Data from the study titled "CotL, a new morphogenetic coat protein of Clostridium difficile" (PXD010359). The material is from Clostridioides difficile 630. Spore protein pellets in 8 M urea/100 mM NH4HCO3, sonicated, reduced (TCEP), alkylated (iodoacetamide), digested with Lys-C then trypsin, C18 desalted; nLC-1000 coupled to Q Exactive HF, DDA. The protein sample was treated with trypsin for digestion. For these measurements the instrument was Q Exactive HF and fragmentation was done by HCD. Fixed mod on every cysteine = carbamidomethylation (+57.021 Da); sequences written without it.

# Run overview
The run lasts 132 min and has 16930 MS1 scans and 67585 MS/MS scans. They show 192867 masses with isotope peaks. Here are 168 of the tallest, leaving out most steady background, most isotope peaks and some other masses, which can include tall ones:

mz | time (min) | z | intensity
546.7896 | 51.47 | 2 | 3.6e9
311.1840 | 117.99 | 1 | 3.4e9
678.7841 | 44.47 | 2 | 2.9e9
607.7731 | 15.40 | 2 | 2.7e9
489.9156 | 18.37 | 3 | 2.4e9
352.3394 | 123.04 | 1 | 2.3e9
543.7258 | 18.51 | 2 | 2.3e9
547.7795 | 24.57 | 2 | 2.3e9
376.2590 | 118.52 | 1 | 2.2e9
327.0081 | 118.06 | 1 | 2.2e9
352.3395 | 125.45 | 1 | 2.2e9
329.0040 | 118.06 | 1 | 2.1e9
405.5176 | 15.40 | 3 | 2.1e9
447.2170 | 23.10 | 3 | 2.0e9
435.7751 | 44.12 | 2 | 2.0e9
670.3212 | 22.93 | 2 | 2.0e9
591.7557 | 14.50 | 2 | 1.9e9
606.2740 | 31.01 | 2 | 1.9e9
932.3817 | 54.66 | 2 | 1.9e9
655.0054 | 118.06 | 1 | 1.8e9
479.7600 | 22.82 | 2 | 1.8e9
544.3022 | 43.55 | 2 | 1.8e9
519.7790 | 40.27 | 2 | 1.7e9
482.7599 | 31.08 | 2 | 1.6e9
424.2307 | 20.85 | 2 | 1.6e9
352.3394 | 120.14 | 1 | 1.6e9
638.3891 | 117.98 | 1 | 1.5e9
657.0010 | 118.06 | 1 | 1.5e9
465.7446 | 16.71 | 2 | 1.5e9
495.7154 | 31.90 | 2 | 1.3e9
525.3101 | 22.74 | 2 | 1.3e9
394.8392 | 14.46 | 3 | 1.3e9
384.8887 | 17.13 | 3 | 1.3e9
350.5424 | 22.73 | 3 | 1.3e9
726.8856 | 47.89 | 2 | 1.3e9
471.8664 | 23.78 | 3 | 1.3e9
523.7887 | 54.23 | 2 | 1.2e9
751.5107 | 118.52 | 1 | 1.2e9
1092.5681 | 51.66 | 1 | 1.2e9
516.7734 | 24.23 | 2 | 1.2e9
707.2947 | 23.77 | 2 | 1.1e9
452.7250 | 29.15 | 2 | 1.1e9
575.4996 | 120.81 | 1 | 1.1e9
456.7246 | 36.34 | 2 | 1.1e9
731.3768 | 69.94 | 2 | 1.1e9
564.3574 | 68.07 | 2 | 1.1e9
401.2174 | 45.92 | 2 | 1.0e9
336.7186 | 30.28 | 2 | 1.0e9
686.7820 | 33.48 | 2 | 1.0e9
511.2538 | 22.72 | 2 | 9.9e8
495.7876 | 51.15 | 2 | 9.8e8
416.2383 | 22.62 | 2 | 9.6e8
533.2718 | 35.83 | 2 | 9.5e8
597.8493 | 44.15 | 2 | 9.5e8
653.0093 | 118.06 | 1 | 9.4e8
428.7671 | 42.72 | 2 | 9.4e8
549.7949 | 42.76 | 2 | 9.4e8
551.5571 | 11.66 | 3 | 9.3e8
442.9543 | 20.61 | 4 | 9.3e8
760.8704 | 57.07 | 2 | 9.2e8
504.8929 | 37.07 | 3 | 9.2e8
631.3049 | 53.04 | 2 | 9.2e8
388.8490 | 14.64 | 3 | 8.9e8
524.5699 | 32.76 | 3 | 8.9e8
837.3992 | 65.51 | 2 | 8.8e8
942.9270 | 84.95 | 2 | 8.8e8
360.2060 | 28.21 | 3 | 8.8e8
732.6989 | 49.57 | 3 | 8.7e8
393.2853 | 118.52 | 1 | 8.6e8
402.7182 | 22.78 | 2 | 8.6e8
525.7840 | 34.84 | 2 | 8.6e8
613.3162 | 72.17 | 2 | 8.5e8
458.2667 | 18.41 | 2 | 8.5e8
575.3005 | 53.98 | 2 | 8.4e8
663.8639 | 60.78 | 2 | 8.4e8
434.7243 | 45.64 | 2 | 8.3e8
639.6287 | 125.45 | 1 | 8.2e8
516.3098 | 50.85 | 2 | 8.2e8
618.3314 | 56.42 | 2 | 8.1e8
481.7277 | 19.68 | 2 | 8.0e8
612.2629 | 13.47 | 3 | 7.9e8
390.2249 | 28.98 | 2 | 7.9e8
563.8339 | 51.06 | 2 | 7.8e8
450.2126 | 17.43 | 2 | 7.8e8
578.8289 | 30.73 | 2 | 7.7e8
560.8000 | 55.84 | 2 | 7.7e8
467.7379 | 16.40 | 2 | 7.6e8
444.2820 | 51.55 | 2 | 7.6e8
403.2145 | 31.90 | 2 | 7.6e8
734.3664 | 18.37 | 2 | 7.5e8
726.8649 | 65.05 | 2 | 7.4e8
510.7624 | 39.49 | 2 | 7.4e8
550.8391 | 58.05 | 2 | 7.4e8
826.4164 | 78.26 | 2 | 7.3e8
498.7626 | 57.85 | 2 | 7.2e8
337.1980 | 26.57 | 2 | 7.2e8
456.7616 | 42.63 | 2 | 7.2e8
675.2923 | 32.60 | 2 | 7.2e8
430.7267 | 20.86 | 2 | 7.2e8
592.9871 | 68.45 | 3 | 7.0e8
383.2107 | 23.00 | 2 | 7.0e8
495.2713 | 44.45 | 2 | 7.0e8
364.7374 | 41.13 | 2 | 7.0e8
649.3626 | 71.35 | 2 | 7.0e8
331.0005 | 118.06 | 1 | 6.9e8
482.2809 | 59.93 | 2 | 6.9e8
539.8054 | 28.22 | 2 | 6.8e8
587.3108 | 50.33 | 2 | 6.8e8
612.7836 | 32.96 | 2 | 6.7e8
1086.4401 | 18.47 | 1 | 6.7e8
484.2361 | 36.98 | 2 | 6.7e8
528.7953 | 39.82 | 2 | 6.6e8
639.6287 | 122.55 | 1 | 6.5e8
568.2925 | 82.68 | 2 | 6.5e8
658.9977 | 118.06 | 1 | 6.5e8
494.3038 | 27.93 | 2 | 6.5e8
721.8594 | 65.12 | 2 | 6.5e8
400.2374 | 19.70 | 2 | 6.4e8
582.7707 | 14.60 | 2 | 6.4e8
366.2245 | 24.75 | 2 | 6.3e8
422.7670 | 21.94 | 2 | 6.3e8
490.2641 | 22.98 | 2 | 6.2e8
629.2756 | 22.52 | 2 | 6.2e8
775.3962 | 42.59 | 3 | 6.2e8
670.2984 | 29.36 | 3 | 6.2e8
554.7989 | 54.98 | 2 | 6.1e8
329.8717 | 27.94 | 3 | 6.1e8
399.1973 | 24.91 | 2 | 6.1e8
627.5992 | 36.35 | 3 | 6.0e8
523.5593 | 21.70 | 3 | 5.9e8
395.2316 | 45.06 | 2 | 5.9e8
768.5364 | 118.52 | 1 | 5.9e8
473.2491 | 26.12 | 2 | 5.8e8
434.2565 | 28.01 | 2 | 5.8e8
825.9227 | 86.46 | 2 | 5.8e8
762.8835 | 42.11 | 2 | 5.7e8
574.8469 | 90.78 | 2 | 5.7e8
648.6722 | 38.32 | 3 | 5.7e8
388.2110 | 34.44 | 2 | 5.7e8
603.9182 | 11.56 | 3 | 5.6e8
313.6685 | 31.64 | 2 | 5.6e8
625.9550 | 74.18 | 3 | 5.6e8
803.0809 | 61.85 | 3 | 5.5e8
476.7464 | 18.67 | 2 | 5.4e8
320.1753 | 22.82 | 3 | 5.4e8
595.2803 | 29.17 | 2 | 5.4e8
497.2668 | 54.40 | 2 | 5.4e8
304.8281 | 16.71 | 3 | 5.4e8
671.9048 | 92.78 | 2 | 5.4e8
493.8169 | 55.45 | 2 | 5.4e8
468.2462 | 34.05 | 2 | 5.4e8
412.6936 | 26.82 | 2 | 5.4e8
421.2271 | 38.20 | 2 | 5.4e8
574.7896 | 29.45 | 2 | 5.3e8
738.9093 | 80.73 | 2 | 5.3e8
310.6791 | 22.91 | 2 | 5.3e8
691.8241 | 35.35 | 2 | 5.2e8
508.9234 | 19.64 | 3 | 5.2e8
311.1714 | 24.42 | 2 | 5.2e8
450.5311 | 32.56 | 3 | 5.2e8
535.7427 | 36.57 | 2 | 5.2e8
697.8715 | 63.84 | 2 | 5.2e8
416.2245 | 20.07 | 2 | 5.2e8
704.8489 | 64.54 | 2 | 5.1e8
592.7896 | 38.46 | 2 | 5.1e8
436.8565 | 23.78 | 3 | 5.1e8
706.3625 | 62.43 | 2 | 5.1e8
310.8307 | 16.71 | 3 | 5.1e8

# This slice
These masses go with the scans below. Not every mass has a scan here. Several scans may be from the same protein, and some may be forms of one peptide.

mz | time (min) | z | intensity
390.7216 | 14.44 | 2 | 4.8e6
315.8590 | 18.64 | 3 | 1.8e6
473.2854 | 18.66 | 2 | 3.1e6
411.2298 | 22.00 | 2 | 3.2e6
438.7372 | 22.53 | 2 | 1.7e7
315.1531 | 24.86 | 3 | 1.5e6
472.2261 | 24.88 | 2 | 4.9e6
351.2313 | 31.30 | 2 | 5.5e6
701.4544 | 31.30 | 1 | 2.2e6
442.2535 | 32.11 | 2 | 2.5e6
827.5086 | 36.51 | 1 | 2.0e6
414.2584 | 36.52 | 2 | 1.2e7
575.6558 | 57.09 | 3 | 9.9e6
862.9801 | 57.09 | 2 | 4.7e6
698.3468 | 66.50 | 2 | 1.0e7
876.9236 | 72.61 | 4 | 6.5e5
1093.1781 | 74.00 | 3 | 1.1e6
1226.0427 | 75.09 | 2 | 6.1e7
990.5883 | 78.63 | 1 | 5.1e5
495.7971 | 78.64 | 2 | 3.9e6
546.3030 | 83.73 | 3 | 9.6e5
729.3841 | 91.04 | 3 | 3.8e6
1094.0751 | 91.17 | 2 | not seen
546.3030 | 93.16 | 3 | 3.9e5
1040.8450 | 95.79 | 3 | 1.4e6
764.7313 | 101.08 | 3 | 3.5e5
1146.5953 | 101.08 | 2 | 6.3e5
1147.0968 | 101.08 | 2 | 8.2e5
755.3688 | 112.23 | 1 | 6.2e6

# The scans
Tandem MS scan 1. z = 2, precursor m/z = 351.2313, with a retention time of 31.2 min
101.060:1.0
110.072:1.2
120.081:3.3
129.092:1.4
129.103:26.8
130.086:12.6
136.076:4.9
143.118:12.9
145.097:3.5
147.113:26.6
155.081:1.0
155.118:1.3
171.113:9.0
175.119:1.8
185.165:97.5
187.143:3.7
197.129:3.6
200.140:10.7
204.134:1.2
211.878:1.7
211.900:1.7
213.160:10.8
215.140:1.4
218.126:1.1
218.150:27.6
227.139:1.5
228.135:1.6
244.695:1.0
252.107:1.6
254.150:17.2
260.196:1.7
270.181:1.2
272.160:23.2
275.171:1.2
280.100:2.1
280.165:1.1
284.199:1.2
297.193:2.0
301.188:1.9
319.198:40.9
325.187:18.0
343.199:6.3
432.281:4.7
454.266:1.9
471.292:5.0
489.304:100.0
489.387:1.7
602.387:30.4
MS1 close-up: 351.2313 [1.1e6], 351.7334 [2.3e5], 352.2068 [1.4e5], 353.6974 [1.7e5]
Top candidate: VIGITAK (99%)
Peak assignments:
- y1-18, 129.103
- y1-17, 130.086
- int. IG-28, 143.118
- y1, 147.113
- int. IG, 171.113
- a2, 185.165
- int. IT-28, 187.143
- int. IT-18, 197.129
- y2-18, 200.140
- b2, 213.160
- int. IT, 215.140
- y2, 218.150
- int. GIT-18, 254.150
- b3, 270.181
- int. GIT, 272.160
- int. IGI, 284.199
- y3-18, 301.188
- y3, 319.198
- int. GITA, 343.199
- y4, 432.281
- y5-18, 471.292
- y5, 489.304
- y6, 602.387

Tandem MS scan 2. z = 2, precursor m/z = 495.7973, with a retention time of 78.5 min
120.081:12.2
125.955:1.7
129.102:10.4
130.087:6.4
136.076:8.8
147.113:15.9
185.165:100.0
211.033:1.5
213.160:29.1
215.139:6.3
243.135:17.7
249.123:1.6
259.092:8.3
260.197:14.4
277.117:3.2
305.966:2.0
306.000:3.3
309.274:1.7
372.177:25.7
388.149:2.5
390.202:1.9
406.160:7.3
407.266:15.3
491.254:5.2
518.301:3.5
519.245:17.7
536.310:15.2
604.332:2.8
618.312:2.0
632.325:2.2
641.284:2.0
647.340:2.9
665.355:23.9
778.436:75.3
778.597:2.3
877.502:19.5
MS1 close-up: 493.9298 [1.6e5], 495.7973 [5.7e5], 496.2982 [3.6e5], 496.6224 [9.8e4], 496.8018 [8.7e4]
Top candidate: IVIEEFLK (99%)
Peak assignments:
- Imm-F, 120.081
- y1-18, 129.102
- y1-17, 130.087
- y1, 147.113
- a2, 185.165
- b2, 213.160
- int. IE-28, 215.139
- int. IE, 243.135
- int. EF-28, 249.123
- int. EE, 259.092
- y2, 260.197
- int. EF, 277.117
- int. IEE, 372.177
- int. EEF-18, 388.149
- int. EFL, 390.202
- int. EEF, 406.160
- y3, 407.266
- y4-18, 518.301
- int. IEEF, 519.245
- y4, 536.310
- y5-18, 647.340
- y5, 665.355
- y6, 778.436
- y7, 877.502

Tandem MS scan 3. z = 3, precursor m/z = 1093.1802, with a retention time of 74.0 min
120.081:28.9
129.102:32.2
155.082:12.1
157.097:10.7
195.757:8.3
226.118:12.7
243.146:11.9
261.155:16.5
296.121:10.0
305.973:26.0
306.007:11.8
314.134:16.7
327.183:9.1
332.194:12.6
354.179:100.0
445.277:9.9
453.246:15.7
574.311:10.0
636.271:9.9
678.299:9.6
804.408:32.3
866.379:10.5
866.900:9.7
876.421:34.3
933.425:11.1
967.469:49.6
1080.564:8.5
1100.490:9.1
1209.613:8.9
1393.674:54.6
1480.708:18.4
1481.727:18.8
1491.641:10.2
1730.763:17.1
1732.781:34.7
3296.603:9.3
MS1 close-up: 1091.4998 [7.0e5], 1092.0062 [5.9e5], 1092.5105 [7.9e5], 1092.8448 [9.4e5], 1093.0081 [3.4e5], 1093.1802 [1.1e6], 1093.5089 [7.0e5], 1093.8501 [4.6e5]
Top candidate: KVNNYEQGPNTGGMGTFSPSEIYTEELANK picked at isotope +2 (80%); else KVNNYEQGPN[+0.9840]TGGMGTFSPSEIYTEELANK picked at isotope +1 (10%)
The 1 Da shift has two readings: isotope or deamidation.
Peak assignments, taking the likeliest candidate:
- Imm-F, 120.081
- y1-18, 129.102
- int. GP, 155.082
- y2-18, 243.146
- y2, 261.155
- int. PSE-18, 296.121
- int. PSE, 314.134
- y3, 332.194
- y4, 445.277
- y5, 574.311
- y7, 804.408
- b7, 876.421
- b8, 933.425
- y8, 967.469
- y9, 1080.564
- y10, 1209.613
- y12, 1393.674
- y13, 1480.708

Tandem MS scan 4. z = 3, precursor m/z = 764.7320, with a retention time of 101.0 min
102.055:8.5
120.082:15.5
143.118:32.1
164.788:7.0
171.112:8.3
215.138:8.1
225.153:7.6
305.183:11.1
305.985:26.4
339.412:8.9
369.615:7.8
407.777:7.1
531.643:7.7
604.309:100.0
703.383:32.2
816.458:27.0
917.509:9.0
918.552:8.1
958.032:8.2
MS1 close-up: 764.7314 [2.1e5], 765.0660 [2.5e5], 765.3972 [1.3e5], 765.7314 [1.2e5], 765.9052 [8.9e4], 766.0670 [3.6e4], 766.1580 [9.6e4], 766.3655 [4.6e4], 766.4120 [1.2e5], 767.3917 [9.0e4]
Top candidate: GIETSILAFVDNDTIVPMASAK (90%)
Peak assignments:
- Imm-E, 102.055
- Imm-F, 120.082
- a2, 143.118
- b2, 171.112
- int. TI, 215.138
- y3, 305.183
- y6, 604.309
- y7, 703.383
- y8, 816.458
- y9, 917.509

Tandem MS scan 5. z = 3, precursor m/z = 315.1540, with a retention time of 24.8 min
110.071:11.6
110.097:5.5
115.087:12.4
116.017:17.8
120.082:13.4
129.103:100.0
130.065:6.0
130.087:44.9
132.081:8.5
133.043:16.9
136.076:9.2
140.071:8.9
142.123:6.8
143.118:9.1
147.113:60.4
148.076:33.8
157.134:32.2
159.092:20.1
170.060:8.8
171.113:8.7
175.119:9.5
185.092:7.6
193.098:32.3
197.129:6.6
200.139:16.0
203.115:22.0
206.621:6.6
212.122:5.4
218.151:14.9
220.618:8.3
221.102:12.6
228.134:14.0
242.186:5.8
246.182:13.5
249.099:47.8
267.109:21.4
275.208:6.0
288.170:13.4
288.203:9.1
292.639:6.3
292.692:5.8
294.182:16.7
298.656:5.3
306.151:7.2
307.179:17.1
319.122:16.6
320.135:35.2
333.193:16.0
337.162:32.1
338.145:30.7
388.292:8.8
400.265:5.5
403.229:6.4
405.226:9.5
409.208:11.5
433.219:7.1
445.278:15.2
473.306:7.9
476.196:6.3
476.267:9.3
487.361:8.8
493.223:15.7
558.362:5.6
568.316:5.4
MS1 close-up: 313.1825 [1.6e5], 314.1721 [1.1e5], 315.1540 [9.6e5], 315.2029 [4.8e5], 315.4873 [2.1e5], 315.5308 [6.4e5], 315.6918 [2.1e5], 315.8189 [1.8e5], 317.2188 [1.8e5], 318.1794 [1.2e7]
Top candidate: EHAICWK (99%)
Peak assignments:
- Imm-H, 110.071
- y1-18, 129.103
- y1-17, 130.087
- Imm-C(cam), 133.043
- y1, 147.113
- Imm-W, 159.092
- b2-18, 249.099
- b2, 267.109
- b3-18, 320.135
- y2, 333.193
- b3, 338.145
- b4-18, 433.219
- y3-17, 476.196
- y3, 493.223

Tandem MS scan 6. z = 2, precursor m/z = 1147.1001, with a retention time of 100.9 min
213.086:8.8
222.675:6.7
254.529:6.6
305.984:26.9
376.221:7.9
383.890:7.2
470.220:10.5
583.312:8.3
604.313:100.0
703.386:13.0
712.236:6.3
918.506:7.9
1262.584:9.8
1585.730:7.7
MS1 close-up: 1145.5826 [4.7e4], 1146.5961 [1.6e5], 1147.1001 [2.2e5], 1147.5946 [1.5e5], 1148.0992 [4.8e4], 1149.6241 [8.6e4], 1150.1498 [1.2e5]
Top candidate: GIETSILAFVDNDTIVPMASAK picked at isotope +1 (55%); else another sequence or form (45%)
Peak assignments:
- y4, 376.221
- b5-18, 470.220
- b6-18, 583.312
- y6, 604.313
- y7, 703.386

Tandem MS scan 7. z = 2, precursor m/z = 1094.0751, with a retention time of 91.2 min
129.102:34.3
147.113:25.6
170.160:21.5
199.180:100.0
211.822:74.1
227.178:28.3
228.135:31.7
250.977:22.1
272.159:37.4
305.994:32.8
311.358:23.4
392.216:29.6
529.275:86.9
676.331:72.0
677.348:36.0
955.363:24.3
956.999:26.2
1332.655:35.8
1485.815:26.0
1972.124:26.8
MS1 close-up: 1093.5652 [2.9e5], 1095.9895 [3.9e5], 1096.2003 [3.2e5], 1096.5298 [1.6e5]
Top candidate: IITGLENLDDDIVVFHSGTK picked at isotope +1 (90%)
Peak assignments:
- y1-18, 129.102
- y1, 147.113
- a2, 199.180
- b2, 227.178
- int. NL, 228.135
- y4, 392.216
- y5, 529.275
- y6, 676.331
- y12, 1332.655

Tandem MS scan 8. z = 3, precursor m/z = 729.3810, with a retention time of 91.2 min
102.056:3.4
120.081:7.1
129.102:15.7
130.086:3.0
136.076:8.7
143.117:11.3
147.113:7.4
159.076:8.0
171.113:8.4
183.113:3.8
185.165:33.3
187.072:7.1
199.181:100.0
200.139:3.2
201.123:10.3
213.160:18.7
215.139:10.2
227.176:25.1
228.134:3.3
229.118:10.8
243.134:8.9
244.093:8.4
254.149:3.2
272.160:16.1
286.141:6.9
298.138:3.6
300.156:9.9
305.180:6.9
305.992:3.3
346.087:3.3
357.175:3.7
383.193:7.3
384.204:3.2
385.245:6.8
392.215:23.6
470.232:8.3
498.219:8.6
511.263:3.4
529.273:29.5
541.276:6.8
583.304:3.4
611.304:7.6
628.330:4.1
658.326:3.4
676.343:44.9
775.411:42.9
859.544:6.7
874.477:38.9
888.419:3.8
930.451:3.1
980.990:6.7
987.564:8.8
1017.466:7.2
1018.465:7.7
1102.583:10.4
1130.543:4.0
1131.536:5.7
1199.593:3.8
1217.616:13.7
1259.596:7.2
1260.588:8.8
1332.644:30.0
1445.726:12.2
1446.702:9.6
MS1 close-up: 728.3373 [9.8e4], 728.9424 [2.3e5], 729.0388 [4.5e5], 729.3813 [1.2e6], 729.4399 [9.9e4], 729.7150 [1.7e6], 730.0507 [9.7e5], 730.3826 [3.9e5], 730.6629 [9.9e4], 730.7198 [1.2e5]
Top candidate: IITGLENLDDDIVVFHSGTK (99%)
Peak assignments:
- Imm-E, 102.056
- Imm-F, 120.081
- y1-18, 129.102
- y1-17, 130.086
- int. GL-28, 143.117
- y1, 147.113
- int. TG, 159.076
- int. GL, 171.113
- int. IV-28, 185.165
- a2, 199.181
- int. NL-28, 200.139
- int. LD-28, 201.123
- int. IV, 213.160
- int. IT, 215.139
- b2, 227.176
- int. NL, 228.134
- int. LD, 229.118
- int. LE, 243.134
- int. EN, 244.093
- int. ITG-18, 254.149
- int. ITG, 272.160
- int. GLE, 300.156
- y3, 305.180
- int. DDD, 346.087
- int. LEN, 357.175
- int. VFH, 384.204
- b4, 385.245
- y4, 392.215
- y5-18, 511.263
- y5, 529.273
- y6-18, 658.326
- y6, 676.343
- y7, 775.411
- y8, 874.477
- y9, 987.564
- y10, 1102.583
- y11, 1217.616
- y12, 1332.644
- y13, 1445.726

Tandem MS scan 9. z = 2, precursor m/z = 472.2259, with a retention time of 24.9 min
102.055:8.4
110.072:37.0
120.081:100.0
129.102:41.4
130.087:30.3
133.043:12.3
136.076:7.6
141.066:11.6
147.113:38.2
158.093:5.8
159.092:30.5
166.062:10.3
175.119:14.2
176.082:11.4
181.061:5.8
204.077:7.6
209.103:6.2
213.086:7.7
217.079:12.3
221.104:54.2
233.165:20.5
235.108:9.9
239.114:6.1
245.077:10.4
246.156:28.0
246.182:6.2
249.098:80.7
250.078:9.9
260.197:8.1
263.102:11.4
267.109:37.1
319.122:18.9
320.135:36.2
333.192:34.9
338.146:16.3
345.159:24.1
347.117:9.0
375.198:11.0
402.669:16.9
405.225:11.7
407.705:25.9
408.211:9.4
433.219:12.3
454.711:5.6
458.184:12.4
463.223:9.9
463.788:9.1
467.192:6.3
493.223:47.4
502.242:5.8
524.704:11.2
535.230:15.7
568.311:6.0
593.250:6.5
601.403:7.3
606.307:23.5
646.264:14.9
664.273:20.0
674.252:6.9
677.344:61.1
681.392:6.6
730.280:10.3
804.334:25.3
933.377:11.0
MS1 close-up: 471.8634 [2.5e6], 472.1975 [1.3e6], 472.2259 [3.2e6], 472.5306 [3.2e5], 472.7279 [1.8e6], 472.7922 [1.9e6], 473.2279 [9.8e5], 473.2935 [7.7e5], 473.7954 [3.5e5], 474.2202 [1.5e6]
The same neutral mass as scan 5, in a different charge state and at about the same time. Shared peaks include scan 5's b2, b3, y1, y2 and y3.
Top candidate: EHAICWK (99%)
Peak assignments:
- a1, 102.055
- Imm-H, 110.072
- y1-18, 129.102
- y1-17, 130.087
- Imm-C(cam), 133.043
- y1, 147.113
- Imm-W, 159.092
- int. HA, 209.103
- a2, 239.114
- b2-18, 249.098
- b2, 267.109
- int. CW-28, 319.122
- b3-18, 320.135
- y2, 333.192
- b3, 338.146
- int. AIC, 345.159
- int. CW, 347.117
- y6^2, 407.705
- b4-18, 433.219
- precursor-18^2, 463.223
- y3, 493.223
- b5-18, 593.250
- y4, 606.307
- y5, 677.344

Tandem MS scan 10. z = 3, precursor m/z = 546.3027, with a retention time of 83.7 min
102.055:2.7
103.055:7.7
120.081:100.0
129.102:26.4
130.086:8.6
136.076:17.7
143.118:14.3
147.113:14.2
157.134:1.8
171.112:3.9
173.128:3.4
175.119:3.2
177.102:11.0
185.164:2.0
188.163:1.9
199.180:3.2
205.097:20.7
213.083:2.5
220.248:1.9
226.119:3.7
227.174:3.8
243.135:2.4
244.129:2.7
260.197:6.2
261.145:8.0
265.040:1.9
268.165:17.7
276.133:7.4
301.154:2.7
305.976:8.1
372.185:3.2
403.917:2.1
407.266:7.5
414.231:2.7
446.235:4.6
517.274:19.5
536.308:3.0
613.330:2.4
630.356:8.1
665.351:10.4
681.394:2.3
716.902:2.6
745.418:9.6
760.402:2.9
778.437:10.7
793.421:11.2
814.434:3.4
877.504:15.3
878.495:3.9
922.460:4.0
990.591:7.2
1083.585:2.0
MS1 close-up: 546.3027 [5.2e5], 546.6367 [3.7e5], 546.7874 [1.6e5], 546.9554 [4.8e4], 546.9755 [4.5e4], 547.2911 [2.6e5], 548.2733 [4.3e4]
Relative to scan 2, this peptide measures about 646.31 Da heavier. Recurring here: scan 2's y1, y2, y3, y4, y5, y6 and y7.
Top candidate: FGAAGDKIVIEEFLK (99%)
Peak assignments:
- Imm-E, 102.055
- Imm-F, 120.081
- y1-18, 129.102
- y1-17, 130.086
- y1, 147.113
- a2, 177.102
- b2, 205.097
- int. IE, 243.135
- int. DK, 244.129
- y2, 260.197
- b3, 276.133
- b8-17^2, 372.185
- y3, 407.266
- y4, 536.308
- y5, 665.351
- y12^2, 681.394
- y13^2, 716.902
- y14^2, 745.418
- b8, 760.402
- y6, 778.437
- y7, 877.504
- y8, 990.591
- b11-18, 1083.585
Probable co-eluting peptide: GIEYLAEAAR, 2+, precursor 546.79. Ions: b2 171.112, y1 175.119, y4 446.235, y5 517.274, y6 630.356, y7 793.421, y8 922.460

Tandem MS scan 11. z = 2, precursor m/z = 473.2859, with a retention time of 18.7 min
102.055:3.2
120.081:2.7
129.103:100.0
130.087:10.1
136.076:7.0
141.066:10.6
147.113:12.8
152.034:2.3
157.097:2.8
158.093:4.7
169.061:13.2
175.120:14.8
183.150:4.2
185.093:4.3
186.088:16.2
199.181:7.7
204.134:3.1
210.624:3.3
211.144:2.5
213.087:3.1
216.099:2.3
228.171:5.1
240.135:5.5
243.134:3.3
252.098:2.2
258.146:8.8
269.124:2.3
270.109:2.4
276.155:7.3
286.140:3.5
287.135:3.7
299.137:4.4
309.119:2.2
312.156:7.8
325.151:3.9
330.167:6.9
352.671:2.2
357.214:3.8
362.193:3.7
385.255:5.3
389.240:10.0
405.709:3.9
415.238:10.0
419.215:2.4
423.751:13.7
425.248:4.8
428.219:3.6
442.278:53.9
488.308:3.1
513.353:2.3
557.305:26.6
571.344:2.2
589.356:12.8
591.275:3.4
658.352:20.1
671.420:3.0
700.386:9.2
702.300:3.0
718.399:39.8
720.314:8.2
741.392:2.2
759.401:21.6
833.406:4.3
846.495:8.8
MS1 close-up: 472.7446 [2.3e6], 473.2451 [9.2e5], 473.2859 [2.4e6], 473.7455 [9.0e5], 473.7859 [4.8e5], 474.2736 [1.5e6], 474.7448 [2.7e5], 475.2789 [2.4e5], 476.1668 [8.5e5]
Top candidate: VKETVLEK (99%)
Peak assignments:
- Imm-E, 102.055
- y1-18, 129.103
- y1-17, 130.087
- y1, 147.113
- b2-17, 211.144
- b2, 228.171
- y2-18, 258.146
- y2, 276.155
- int. ETV-18, 312.156
- int. ETV, 330.167
- b3, 357.214
- y3, 389.240
- y7-17^2, 415.238
- y7^2, 423.751
- y4, 488.308
- y5-18, 571.344
- y5, 589.356
- y6-18, 700.386
- y6, 718.399
- y7, 846.495

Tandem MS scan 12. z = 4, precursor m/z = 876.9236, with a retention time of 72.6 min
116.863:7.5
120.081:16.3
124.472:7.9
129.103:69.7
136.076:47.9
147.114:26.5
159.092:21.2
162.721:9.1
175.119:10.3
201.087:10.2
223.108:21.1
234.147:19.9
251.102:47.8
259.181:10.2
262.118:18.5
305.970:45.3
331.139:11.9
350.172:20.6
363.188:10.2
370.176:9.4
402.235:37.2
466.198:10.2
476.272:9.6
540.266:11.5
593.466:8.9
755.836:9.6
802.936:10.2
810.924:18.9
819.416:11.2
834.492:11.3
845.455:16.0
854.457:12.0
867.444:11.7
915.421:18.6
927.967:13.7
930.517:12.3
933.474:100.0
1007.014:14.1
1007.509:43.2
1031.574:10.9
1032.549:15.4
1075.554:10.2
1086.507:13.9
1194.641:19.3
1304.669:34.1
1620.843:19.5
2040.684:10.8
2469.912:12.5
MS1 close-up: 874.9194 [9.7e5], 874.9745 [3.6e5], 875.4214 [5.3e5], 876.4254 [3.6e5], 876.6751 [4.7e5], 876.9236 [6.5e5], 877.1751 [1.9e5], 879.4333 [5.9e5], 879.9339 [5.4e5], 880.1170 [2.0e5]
Top candidate: KVNNYEQGPNTGGMGTFSPSEIYTEELANKVK picked at isotope +2 (30%); else KVNNYEQGPN[+0.9840]TGGMGTFSPSEIYTEELANKVK picked at isotope +1 (25%); else KVNN[+0.9840]YEQGPNTGGMGTFSPSEIYTEELANKVK picked at isotope +1 (15%); else KVN[+0.9840]NYEQGPNTGGMGTFSPSEIYTEELANKVK picked at isotope +1 (15%); else another sequence or form (15%)
The 1 Da shift has two readings: isotope or deamidation.
Peak assignments, taking the likeliest candidate:
- Imm-F, 120.081
- y1-18, 129.103
- Imm-Y, 136.076
- y1, 147.114
- y14^2, 810.924
- y15-18^2, 845.455
- y15^2, 854.457
- b8-18, 915.421
- y16^2, 927.967
- y8, 930.517
- y18^2, 1007.014
- y18^2 M+1, 1007.509
- y9, 1031.574
- b30^3, 1086.507
- y10, 1194.641
- y14, 1620.843

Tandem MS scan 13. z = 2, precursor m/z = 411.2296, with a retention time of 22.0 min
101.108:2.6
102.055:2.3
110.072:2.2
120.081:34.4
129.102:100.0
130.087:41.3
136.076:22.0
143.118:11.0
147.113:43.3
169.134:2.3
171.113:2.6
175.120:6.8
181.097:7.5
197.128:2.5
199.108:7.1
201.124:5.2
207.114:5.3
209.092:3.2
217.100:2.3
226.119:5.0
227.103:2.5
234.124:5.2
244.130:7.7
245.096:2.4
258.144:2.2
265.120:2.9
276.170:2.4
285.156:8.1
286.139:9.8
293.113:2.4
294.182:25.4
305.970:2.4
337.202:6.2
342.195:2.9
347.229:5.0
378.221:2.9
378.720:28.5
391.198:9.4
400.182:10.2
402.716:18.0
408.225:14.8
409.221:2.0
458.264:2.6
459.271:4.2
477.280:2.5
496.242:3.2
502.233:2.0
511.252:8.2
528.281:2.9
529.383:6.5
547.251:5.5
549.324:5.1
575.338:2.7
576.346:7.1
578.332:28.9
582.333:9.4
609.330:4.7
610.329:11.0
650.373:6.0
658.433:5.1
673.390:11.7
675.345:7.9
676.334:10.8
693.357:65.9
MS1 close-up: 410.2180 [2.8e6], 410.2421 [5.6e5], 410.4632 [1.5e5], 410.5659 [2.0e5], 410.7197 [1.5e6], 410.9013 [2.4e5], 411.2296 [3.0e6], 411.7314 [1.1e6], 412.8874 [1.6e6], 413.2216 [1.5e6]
Top candidate: KDGLNFK (99%)
Peak assignments:
- a1, 101.108
- Imm-F, 120.081
- y1-18, 129.102
- y1-17, 130.087
- int. GL-28, 143.118
- y1, 147.113
- int. GL, 171.113
- b4-17^2, 199.108
- b2-18, 226.119
- b2-17, 227.103
- b2, 244.130
- y2-18, 276.170
- int. GLN, 285.156
- int. DGL, 286.139
- y2, 294.182
- y3-17, 391.198
- int. DGLN, 400.182
- precursor-17^2, 402.716
- y3, 408.225
- b5-17, 511.252
- b5, 528.281
- y5, 578.332
- b6, 675.345
- y6-17, 676.334
- y6, 693.357

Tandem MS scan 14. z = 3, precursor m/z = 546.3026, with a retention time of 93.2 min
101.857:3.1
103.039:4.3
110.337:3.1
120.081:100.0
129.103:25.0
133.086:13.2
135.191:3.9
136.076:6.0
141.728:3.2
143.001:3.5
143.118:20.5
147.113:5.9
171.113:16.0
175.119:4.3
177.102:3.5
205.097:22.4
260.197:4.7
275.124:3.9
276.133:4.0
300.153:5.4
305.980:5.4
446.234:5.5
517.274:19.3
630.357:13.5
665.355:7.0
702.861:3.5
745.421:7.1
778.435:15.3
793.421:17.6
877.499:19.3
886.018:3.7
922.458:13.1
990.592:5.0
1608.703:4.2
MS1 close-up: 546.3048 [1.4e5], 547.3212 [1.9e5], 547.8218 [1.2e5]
The same precursor as scan 10, but 9 min later. Recurring here: scan 10's b3, y1, y2, y5, y6, y7, y8 and y14^2.
Top candidate: FGAAGDKIVIEEFLK (99%)
Peak assignments:
- Imm-F, 120.081
- y1-18, 129.103
- y1, 147.113
- a2, 177.102
- b2, 205.097
- y2, 260.197
- b3, 276.133
- y5, 665.355
- y14^2, 745.421
- y6, 778.435
- y7, 877.499
- y8, 990.592
Probable co-eluting peptide: GIEYLAEAAR, 2+, precursor 546.79. Ions: b2 171.113, y1 175.119, y4 446.234, y5 517.274, y6 630.357, y7 793.421, y8 922.458

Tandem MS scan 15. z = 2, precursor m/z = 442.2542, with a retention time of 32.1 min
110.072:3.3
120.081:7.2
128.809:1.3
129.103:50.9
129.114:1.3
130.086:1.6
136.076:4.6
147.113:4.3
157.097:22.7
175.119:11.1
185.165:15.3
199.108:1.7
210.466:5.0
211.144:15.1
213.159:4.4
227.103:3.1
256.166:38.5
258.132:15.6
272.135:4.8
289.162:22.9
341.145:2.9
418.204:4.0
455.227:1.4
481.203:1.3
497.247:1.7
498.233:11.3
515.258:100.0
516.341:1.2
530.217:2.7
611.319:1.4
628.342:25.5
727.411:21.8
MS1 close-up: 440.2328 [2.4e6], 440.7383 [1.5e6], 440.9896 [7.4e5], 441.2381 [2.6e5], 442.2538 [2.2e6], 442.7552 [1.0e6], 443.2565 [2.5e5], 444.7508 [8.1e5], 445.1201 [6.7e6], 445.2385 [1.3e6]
Top candidate: GVVIPENR (99%)
Peak assignments:
- a2, 129.103
- Imm-R, 129.114
- b2, 157.097
- y1, 175.119
- int. VI-28, 185.165
- int. PE-28, 199.108
- int. IP, 211.144
- int. VI, 213.159
- int. PE, 227.103
- b3, 256.166
- y4^2, 258.132
- y2-17, 272.135
- y2, 289.162
- int. PEN, 341.145
- y3, 418.204
- y4-18, 497.247
- y4-17, 498.233
- y4, 515.258
- y5-17, 611.319
- y5, 628.342
- y6, 727.411

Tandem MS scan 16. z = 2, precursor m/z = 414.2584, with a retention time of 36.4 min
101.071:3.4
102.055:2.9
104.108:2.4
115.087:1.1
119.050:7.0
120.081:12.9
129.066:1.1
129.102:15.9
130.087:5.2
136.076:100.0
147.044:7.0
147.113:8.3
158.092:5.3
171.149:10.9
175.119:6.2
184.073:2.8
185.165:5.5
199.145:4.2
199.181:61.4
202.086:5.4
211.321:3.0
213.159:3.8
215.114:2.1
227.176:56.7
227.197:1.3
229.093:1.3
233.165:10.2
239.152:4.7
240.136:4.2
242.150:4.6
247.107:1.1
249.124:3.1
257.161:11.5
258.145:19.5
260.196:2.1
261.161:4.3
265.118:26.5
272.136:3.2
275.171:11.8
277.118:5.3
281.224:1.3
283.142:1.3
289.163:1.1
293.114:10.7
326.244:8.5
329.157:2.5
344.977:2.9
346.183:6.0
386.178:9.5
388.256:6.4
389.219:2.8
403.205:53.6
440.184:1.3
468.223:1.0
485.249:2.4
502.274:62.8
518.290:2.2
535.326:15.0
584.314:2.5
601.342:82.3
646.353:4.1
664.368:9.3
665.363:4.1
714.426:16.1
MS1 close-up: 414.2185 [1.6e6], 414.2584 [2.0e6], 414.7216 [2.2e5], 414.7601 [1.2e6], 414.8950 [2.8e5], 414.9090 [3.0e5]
Top candidate: ILVVGGGGR (99%)
Peak assignments:
- y1-17, 158.092
- int. VV-28, 171.149
- y1, 175.119
- int. LV-28, 185.165
- int. VV, 199.145
- a2, 199.181
- int. LV, 213.159
- y2-17, 215.114
- b2, 227.176
- int. GGGG, 229.093
- y3-17, 272.136
- y3, 289.163
- b3, 326.244
- y4-17, 329.157
- y4, 346.183
- y5-17, 386.178
- y5, 403.205
- y6-17, 485.249
- y6, 502.274
- y7-17, 584.314
- y7, 601.342
- y8, 714.426

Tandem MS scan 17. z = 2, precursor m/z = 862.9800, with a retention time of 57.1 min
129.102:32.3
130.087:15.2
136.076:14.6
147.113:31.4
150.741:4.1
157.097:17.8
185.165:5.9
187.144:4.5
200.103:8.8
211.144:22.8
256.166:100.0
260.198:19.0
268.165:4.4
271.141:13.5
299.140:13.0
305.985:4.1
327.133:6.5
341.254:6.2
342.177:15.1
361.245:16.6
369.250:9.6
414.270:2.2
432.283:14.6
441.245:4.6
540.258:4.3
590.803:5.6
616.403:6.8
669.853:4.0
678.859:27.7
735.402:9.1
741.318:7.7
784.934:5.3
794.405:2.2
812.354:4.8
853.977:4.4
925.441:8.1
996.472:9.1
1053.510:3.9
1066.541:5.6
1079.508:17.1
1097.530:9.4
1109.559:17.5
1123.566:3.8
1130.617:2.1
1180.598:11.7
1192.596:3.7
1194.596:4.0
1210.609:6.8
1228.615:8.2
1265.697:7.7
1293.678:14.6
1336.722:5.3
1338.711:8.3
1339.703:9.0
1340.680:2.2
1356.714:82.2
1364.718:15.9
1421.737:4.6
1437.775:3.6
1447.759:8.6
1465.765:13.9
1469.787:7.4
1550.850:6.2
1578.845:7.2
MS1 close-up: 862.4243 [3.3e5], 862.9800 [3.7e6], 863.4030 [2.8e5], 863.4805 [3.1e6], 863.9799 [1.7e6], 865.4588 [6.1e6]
Relative to scan 15, the neutral mass is about 841.45 Da heavier. Shared peaks include scan 15's b2 and b3. Shifted by that mass, divided by the ion's charge: scan 15's y2 to 1130.617 (y10 here), y4 to 1356.714 (y12 here), y4^2 to 678.859 (y12^2 here), y5 to 1469.787 (y13 here).
Top candidate: GVVIPENREDAIATLK (99%)
Peak assignments:
- a2, 129.102
- y1-17, 130.087
- y1, 147.113
- b2, 157.097
- int. IP, 211.144
- b3, 256.166
- y2, 260.198
- a4, 341.254
- y3, 361.245
- b4, 369.250
- y4-18, 414.270
- y4, 432.283
- b11^2, 590.803
- y6, 616.403
- y12-18^2, 669.853
- y12^2, 678.859
- y13^2, 735.402
- int. PENRED, 741.318
- y14^2, 784.934
- precursor-18^2, 853.977
- b10, 1109.559
- y10, 1130.617
- b11, 1180.598
- b12, 1293.678
- a13, 1336.722
- y12-18, 1338.711
- y12-18 M+1, 1339.703
- y12, 1356.714
- b13, 1364.718
- a14, 1437.775
- b14-18, 1447.759
- b14, 1465.765
- y13, 1469.787
- y14-18, 1550.850
- b15, 1578.845

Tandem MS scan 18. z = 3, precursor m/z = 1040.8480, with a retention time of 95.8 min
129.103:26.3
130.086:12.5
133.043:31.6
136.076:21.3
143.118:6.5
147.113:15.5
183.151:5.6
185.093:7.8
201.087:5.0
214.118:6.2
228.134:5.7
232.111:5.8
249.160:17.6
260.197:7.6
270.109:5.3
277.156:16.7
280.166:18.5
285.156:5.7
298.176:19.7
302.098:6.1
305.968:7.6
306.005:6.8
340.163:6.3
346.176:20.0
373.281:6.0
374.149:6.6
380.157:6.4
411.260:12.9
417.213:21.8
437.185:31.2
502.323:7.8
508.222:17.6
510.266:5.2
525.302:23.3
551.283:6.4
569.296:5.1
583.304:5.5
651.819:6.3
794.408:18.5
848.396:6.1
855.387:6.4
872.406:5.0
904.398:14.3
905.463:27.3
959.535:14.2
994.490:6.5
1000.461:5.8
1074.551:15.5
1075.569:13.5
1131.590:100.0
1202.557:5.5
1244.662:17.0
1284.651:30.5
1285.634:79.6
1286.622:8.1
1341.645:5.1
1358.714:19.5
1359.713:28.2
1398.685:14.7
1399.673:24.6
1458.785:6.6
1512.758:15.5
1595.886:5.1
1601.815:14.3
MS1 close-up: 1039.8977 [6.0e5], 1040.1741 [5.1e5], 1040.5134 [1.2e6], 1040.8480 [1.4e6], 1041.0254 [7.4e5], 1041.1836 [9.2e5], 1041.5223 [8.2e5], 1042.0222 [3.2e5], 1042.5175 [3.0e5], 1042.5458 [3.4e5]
Top candidate: IYCAPGNAGIANVAECVNIGDTNIEELLK picked at isotope +2 (95%)
Peak assignments:
- y1-18, 129.103
- y1-17, 130.086
- Imm-C(cam), 133.043
- Imm-Y, 136.076
- y1, 147.113
- a2, 249.160
- y2, 260.197
- b2, 277.156
- int. ANV, 285.156
- int. APGN, 340.163
- y3, 373.281
- int. CVN, 374.149
- b3, 437.185
- y4, 502.323
- b4, 508.222
- int. PGNAGI, 510.266
- b9, 904.398
- y8, 959.535
- b10-17, 1000.461
- y10, 1131.590
- b12, 1202.557
- y11, 1244.662
- y12, 1358.714
- y12 M+1, 1359.713

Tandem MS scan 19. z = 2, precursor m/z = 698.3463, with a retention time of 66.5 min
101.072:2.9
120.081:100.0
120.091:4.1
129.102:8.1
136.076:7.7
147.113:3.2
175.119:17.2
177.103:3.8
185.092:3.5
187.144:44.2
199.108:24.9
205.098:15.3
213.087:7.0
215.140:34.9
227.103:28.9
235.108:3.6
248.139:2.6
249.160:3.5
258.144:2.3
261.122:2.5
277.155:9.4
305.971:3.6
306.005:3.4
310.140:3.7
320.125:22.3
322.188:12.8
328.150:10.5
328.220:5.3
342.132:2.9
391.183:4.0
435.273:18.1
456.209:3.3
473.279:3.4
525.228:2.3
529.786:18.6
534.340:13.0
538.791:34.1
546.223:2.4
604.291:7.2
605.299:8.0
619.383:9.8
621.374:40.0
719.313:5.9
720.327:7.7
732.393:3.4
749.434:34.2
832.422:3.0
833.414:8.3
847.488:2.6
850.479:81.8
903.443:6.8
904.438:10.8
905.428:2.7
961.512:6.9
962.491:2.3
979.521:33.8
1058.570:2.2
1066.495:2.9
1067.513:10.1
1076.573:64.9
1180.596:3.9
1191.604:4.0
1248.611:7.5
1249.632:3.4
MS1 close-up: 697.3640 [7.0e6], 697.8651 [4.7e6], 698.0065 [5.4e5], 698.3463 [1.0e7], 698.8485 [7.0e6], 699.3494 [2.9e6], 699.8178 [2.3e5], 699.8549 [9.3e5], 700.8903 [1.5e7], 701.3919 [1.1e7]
Top candidate: FGDPETQSVLFR (99%)
Peak assignments:
- Imm-Q, 101.072
- Imm-F, 120.081
- y1, 175.119
- a2, 177.103
- int. DP-28, 185.092
- int. PE-28, 199.108
- b2, 205.098
- int. DP, 213.087
- int. PE, 227.103
- int. PET-18, 310.140
- b3, 320.125
- y2, 322.188
- int. PET, 328.150
- int. DPE, 342.132
- y3, 435.273
- int. PETQ, 456.209
- y9-18^2, 529.786
- y4, 534.340
- y9^2, 538.791
- b5, 546.223
- y5, 621.374
- y6, 749.434
- y7, 850.479
- y8-18, 961.512
- y8-17, 962.491
- y8, 979.521
- y9-18, 1058.570
- y9, 1076.573
- y10, 1191.604

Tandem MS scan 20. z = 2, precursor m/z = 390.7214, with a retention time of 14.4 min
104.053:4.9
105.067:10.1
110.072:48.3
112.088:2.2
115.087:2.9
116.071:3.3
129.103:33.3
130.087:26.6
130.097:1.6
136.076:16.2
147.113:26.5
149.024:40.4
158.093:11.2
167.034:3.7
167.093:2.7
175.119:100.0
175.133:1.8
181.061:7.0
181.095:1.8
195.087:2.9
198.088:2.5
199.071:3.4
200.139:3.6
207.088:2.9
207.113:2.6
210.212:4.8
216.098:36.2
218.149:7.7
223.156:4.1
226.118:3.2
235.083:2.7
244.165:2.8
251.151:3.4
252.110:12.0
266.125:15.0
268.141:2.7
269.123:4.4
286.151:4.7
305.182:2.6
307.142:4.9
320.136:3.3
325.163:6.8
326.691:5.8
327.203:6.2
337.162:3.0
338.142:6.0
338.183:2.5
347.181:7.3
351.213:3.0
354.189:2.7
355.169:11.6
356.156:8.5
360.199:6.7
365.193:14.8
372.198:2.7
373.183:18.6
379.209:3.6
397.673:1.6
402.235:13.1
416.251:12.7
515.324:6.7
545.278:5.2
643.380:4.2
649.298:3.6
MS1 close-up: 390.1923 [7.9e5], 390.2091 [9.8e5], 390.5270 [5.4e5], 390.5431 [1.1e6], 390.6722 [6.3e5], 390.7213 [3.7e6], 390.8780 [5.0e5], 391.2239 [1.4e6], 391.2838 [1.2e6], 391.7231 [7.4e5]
Top candidate: HNIPTAK (99%)
Peak assignments:
- Imm-H, 110.072
- y1-18, 129.103
- y1-17, 130.087
- y1, 147.113
- y2-18, 200.139
- y2, 218.149
- b2-17, 235.083
- b2, 252.110
- b3-18, 347.181
- b3, 365.193
- y4, 416.251
- b5-18, 545.278
- y6, 643.380

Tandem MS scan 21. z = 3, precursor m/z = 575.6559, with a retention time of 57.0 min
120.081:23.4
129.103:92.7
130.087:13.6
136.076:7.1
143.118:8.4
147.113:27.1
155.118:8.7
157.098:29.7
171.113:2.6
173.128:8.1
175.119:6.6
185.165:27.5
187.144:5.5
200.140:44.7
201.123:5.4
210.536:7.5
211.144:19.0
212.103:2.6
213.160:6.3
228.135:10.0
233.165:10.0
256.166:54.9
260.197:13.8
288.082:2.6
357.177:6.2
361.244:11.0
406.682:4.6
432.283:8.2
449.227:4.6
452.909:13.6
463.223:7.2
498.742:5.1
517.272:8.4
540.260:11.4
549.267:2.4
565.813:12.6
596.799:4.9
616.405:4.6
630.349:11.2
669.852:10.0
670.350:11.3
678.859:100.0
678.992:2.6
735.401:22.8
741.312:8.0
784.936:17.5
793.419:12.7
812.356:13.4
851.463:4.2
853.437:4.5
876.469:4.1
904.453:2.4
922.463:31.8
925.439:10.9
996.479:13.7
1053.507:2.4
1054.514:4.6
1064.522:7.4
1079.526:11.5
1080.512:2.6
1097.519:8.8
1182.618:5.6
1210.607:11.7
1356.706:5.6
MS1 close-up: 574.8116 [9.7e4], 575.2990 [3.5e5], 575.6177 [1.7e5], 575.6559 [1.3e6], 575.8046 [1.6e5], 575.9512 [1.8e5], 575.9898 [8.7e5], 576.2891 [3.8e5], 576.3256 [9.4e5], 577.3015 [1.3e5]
Same neutral mass as scan 17, at another charge and at about the same time. Recurring here: that scan's y2, y3, y4, y6, y12, y12^2, y13^2 and y14^2.
Top candidate: GVVIPENREDAIATLK (99%)
Peak assignments:
- a2, 129.103
- y1-17, 130.087
- y1, 147.113
- b2, 157.098
- int. VI-28, 185.165
- int. IP, 211.144
- int. VI, 213.160
- b3, 256.166
- y2, 260.197
- y3, 361.244
- y4, 432.283
- y10^2, 565.813
- y6, 616.405
- y12-18^2, 669.852
- y12-17^2, 670.350
- y12^2, 678.859
- y13^2, 735.401
- int. PENRED, 741.312
- y14^2, 784.936
- y12, 1356.706

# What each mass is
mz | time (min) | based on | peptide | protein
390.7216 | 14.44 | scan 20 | HNIPTAK | purD
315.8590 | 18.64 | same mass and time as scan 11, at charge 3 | VKETVLEK | purD
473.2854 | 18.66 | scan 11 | VKETVLEK | purD
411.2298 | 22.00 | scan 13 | KDGLNFK | purD
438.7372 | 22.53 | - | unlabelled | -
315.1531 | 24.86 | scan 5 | EHAICWK | purD
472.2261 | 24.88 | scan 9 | EHAICWK | purD
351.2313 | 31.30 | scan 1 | VIGITAK | purD
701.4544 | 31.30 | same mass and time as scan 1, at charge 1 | VIGITAK | purD
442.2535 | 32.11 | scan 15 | GVVIPENR | purD
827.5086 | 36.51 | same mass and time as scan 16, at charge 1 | ILVVGGGGR | purD
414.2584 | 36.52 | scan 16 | ILVVGGGGR | purD
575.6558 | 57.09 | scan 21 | GVVIPENREDAIATLK | purD
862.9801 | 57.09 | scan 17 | GVVIPENREDAIATLK | purD
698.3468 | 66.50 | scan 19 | FGDPETQSVLFR | purD
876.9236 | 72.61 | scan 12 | KVNNYEQGPNTGGMGTFSPSEIYTEELANKVK picked at isotope +2 (uncertain) | purD
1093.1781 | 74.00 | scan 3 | KVNNYEQGPNTGGMGTFSPSEIYTEELANK picked at isotope +2 (uncertain) | purD
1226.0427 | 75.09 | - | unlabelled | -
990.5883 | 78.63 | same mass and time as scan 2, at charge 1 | IVIEEFLK | purD
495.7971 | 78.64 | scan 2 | IVIEEFLK | purD
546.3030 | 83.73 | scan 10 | FGAAGDKIVIEEFLK | purD
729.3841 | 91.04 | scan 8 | IITGLENLDDDIVVFHSGTK | purD
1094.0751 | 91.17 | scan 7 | IITGLENLDDDIVVFHSGTK picked at isotope +1 | purD
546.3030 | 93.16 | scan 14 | FGAAGDKIVIEEFLK | purD
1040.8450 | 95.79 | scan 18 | IYCAPGNAGIANVAECVNIGDTNIEELLK picked at isotope +2 | purD
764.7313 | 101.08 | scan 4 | GIETSILAFVDNDTIVPMASAK | purD
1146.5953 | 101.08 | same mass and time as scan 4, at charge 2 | GIETSILAFVDNDTIVPMASAK | purD
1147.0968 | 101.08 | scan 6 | GIETSILAFVDNDTIVPMASAK picked at isotope +1 (uncertain) | purD, if the peptide is right
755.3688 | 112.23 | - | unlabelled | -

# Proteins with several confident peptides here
- Scans 1, 2, 3, 4, 5, 7, 8, 9, 10, 11, 12, 13, 14, 15, 16, 17, 18, 19, 20 and 21: 16 peptides of Phosphoribosylamine--glycine ligase (purD, Q18CW4). These scans cover residues 3-18, 28-56, 113-119, 152-167, 175-211, 215-252, 259-265, 288-299, 347-366 and 379-385 of its 416 residues. Scan 6 may belong here too.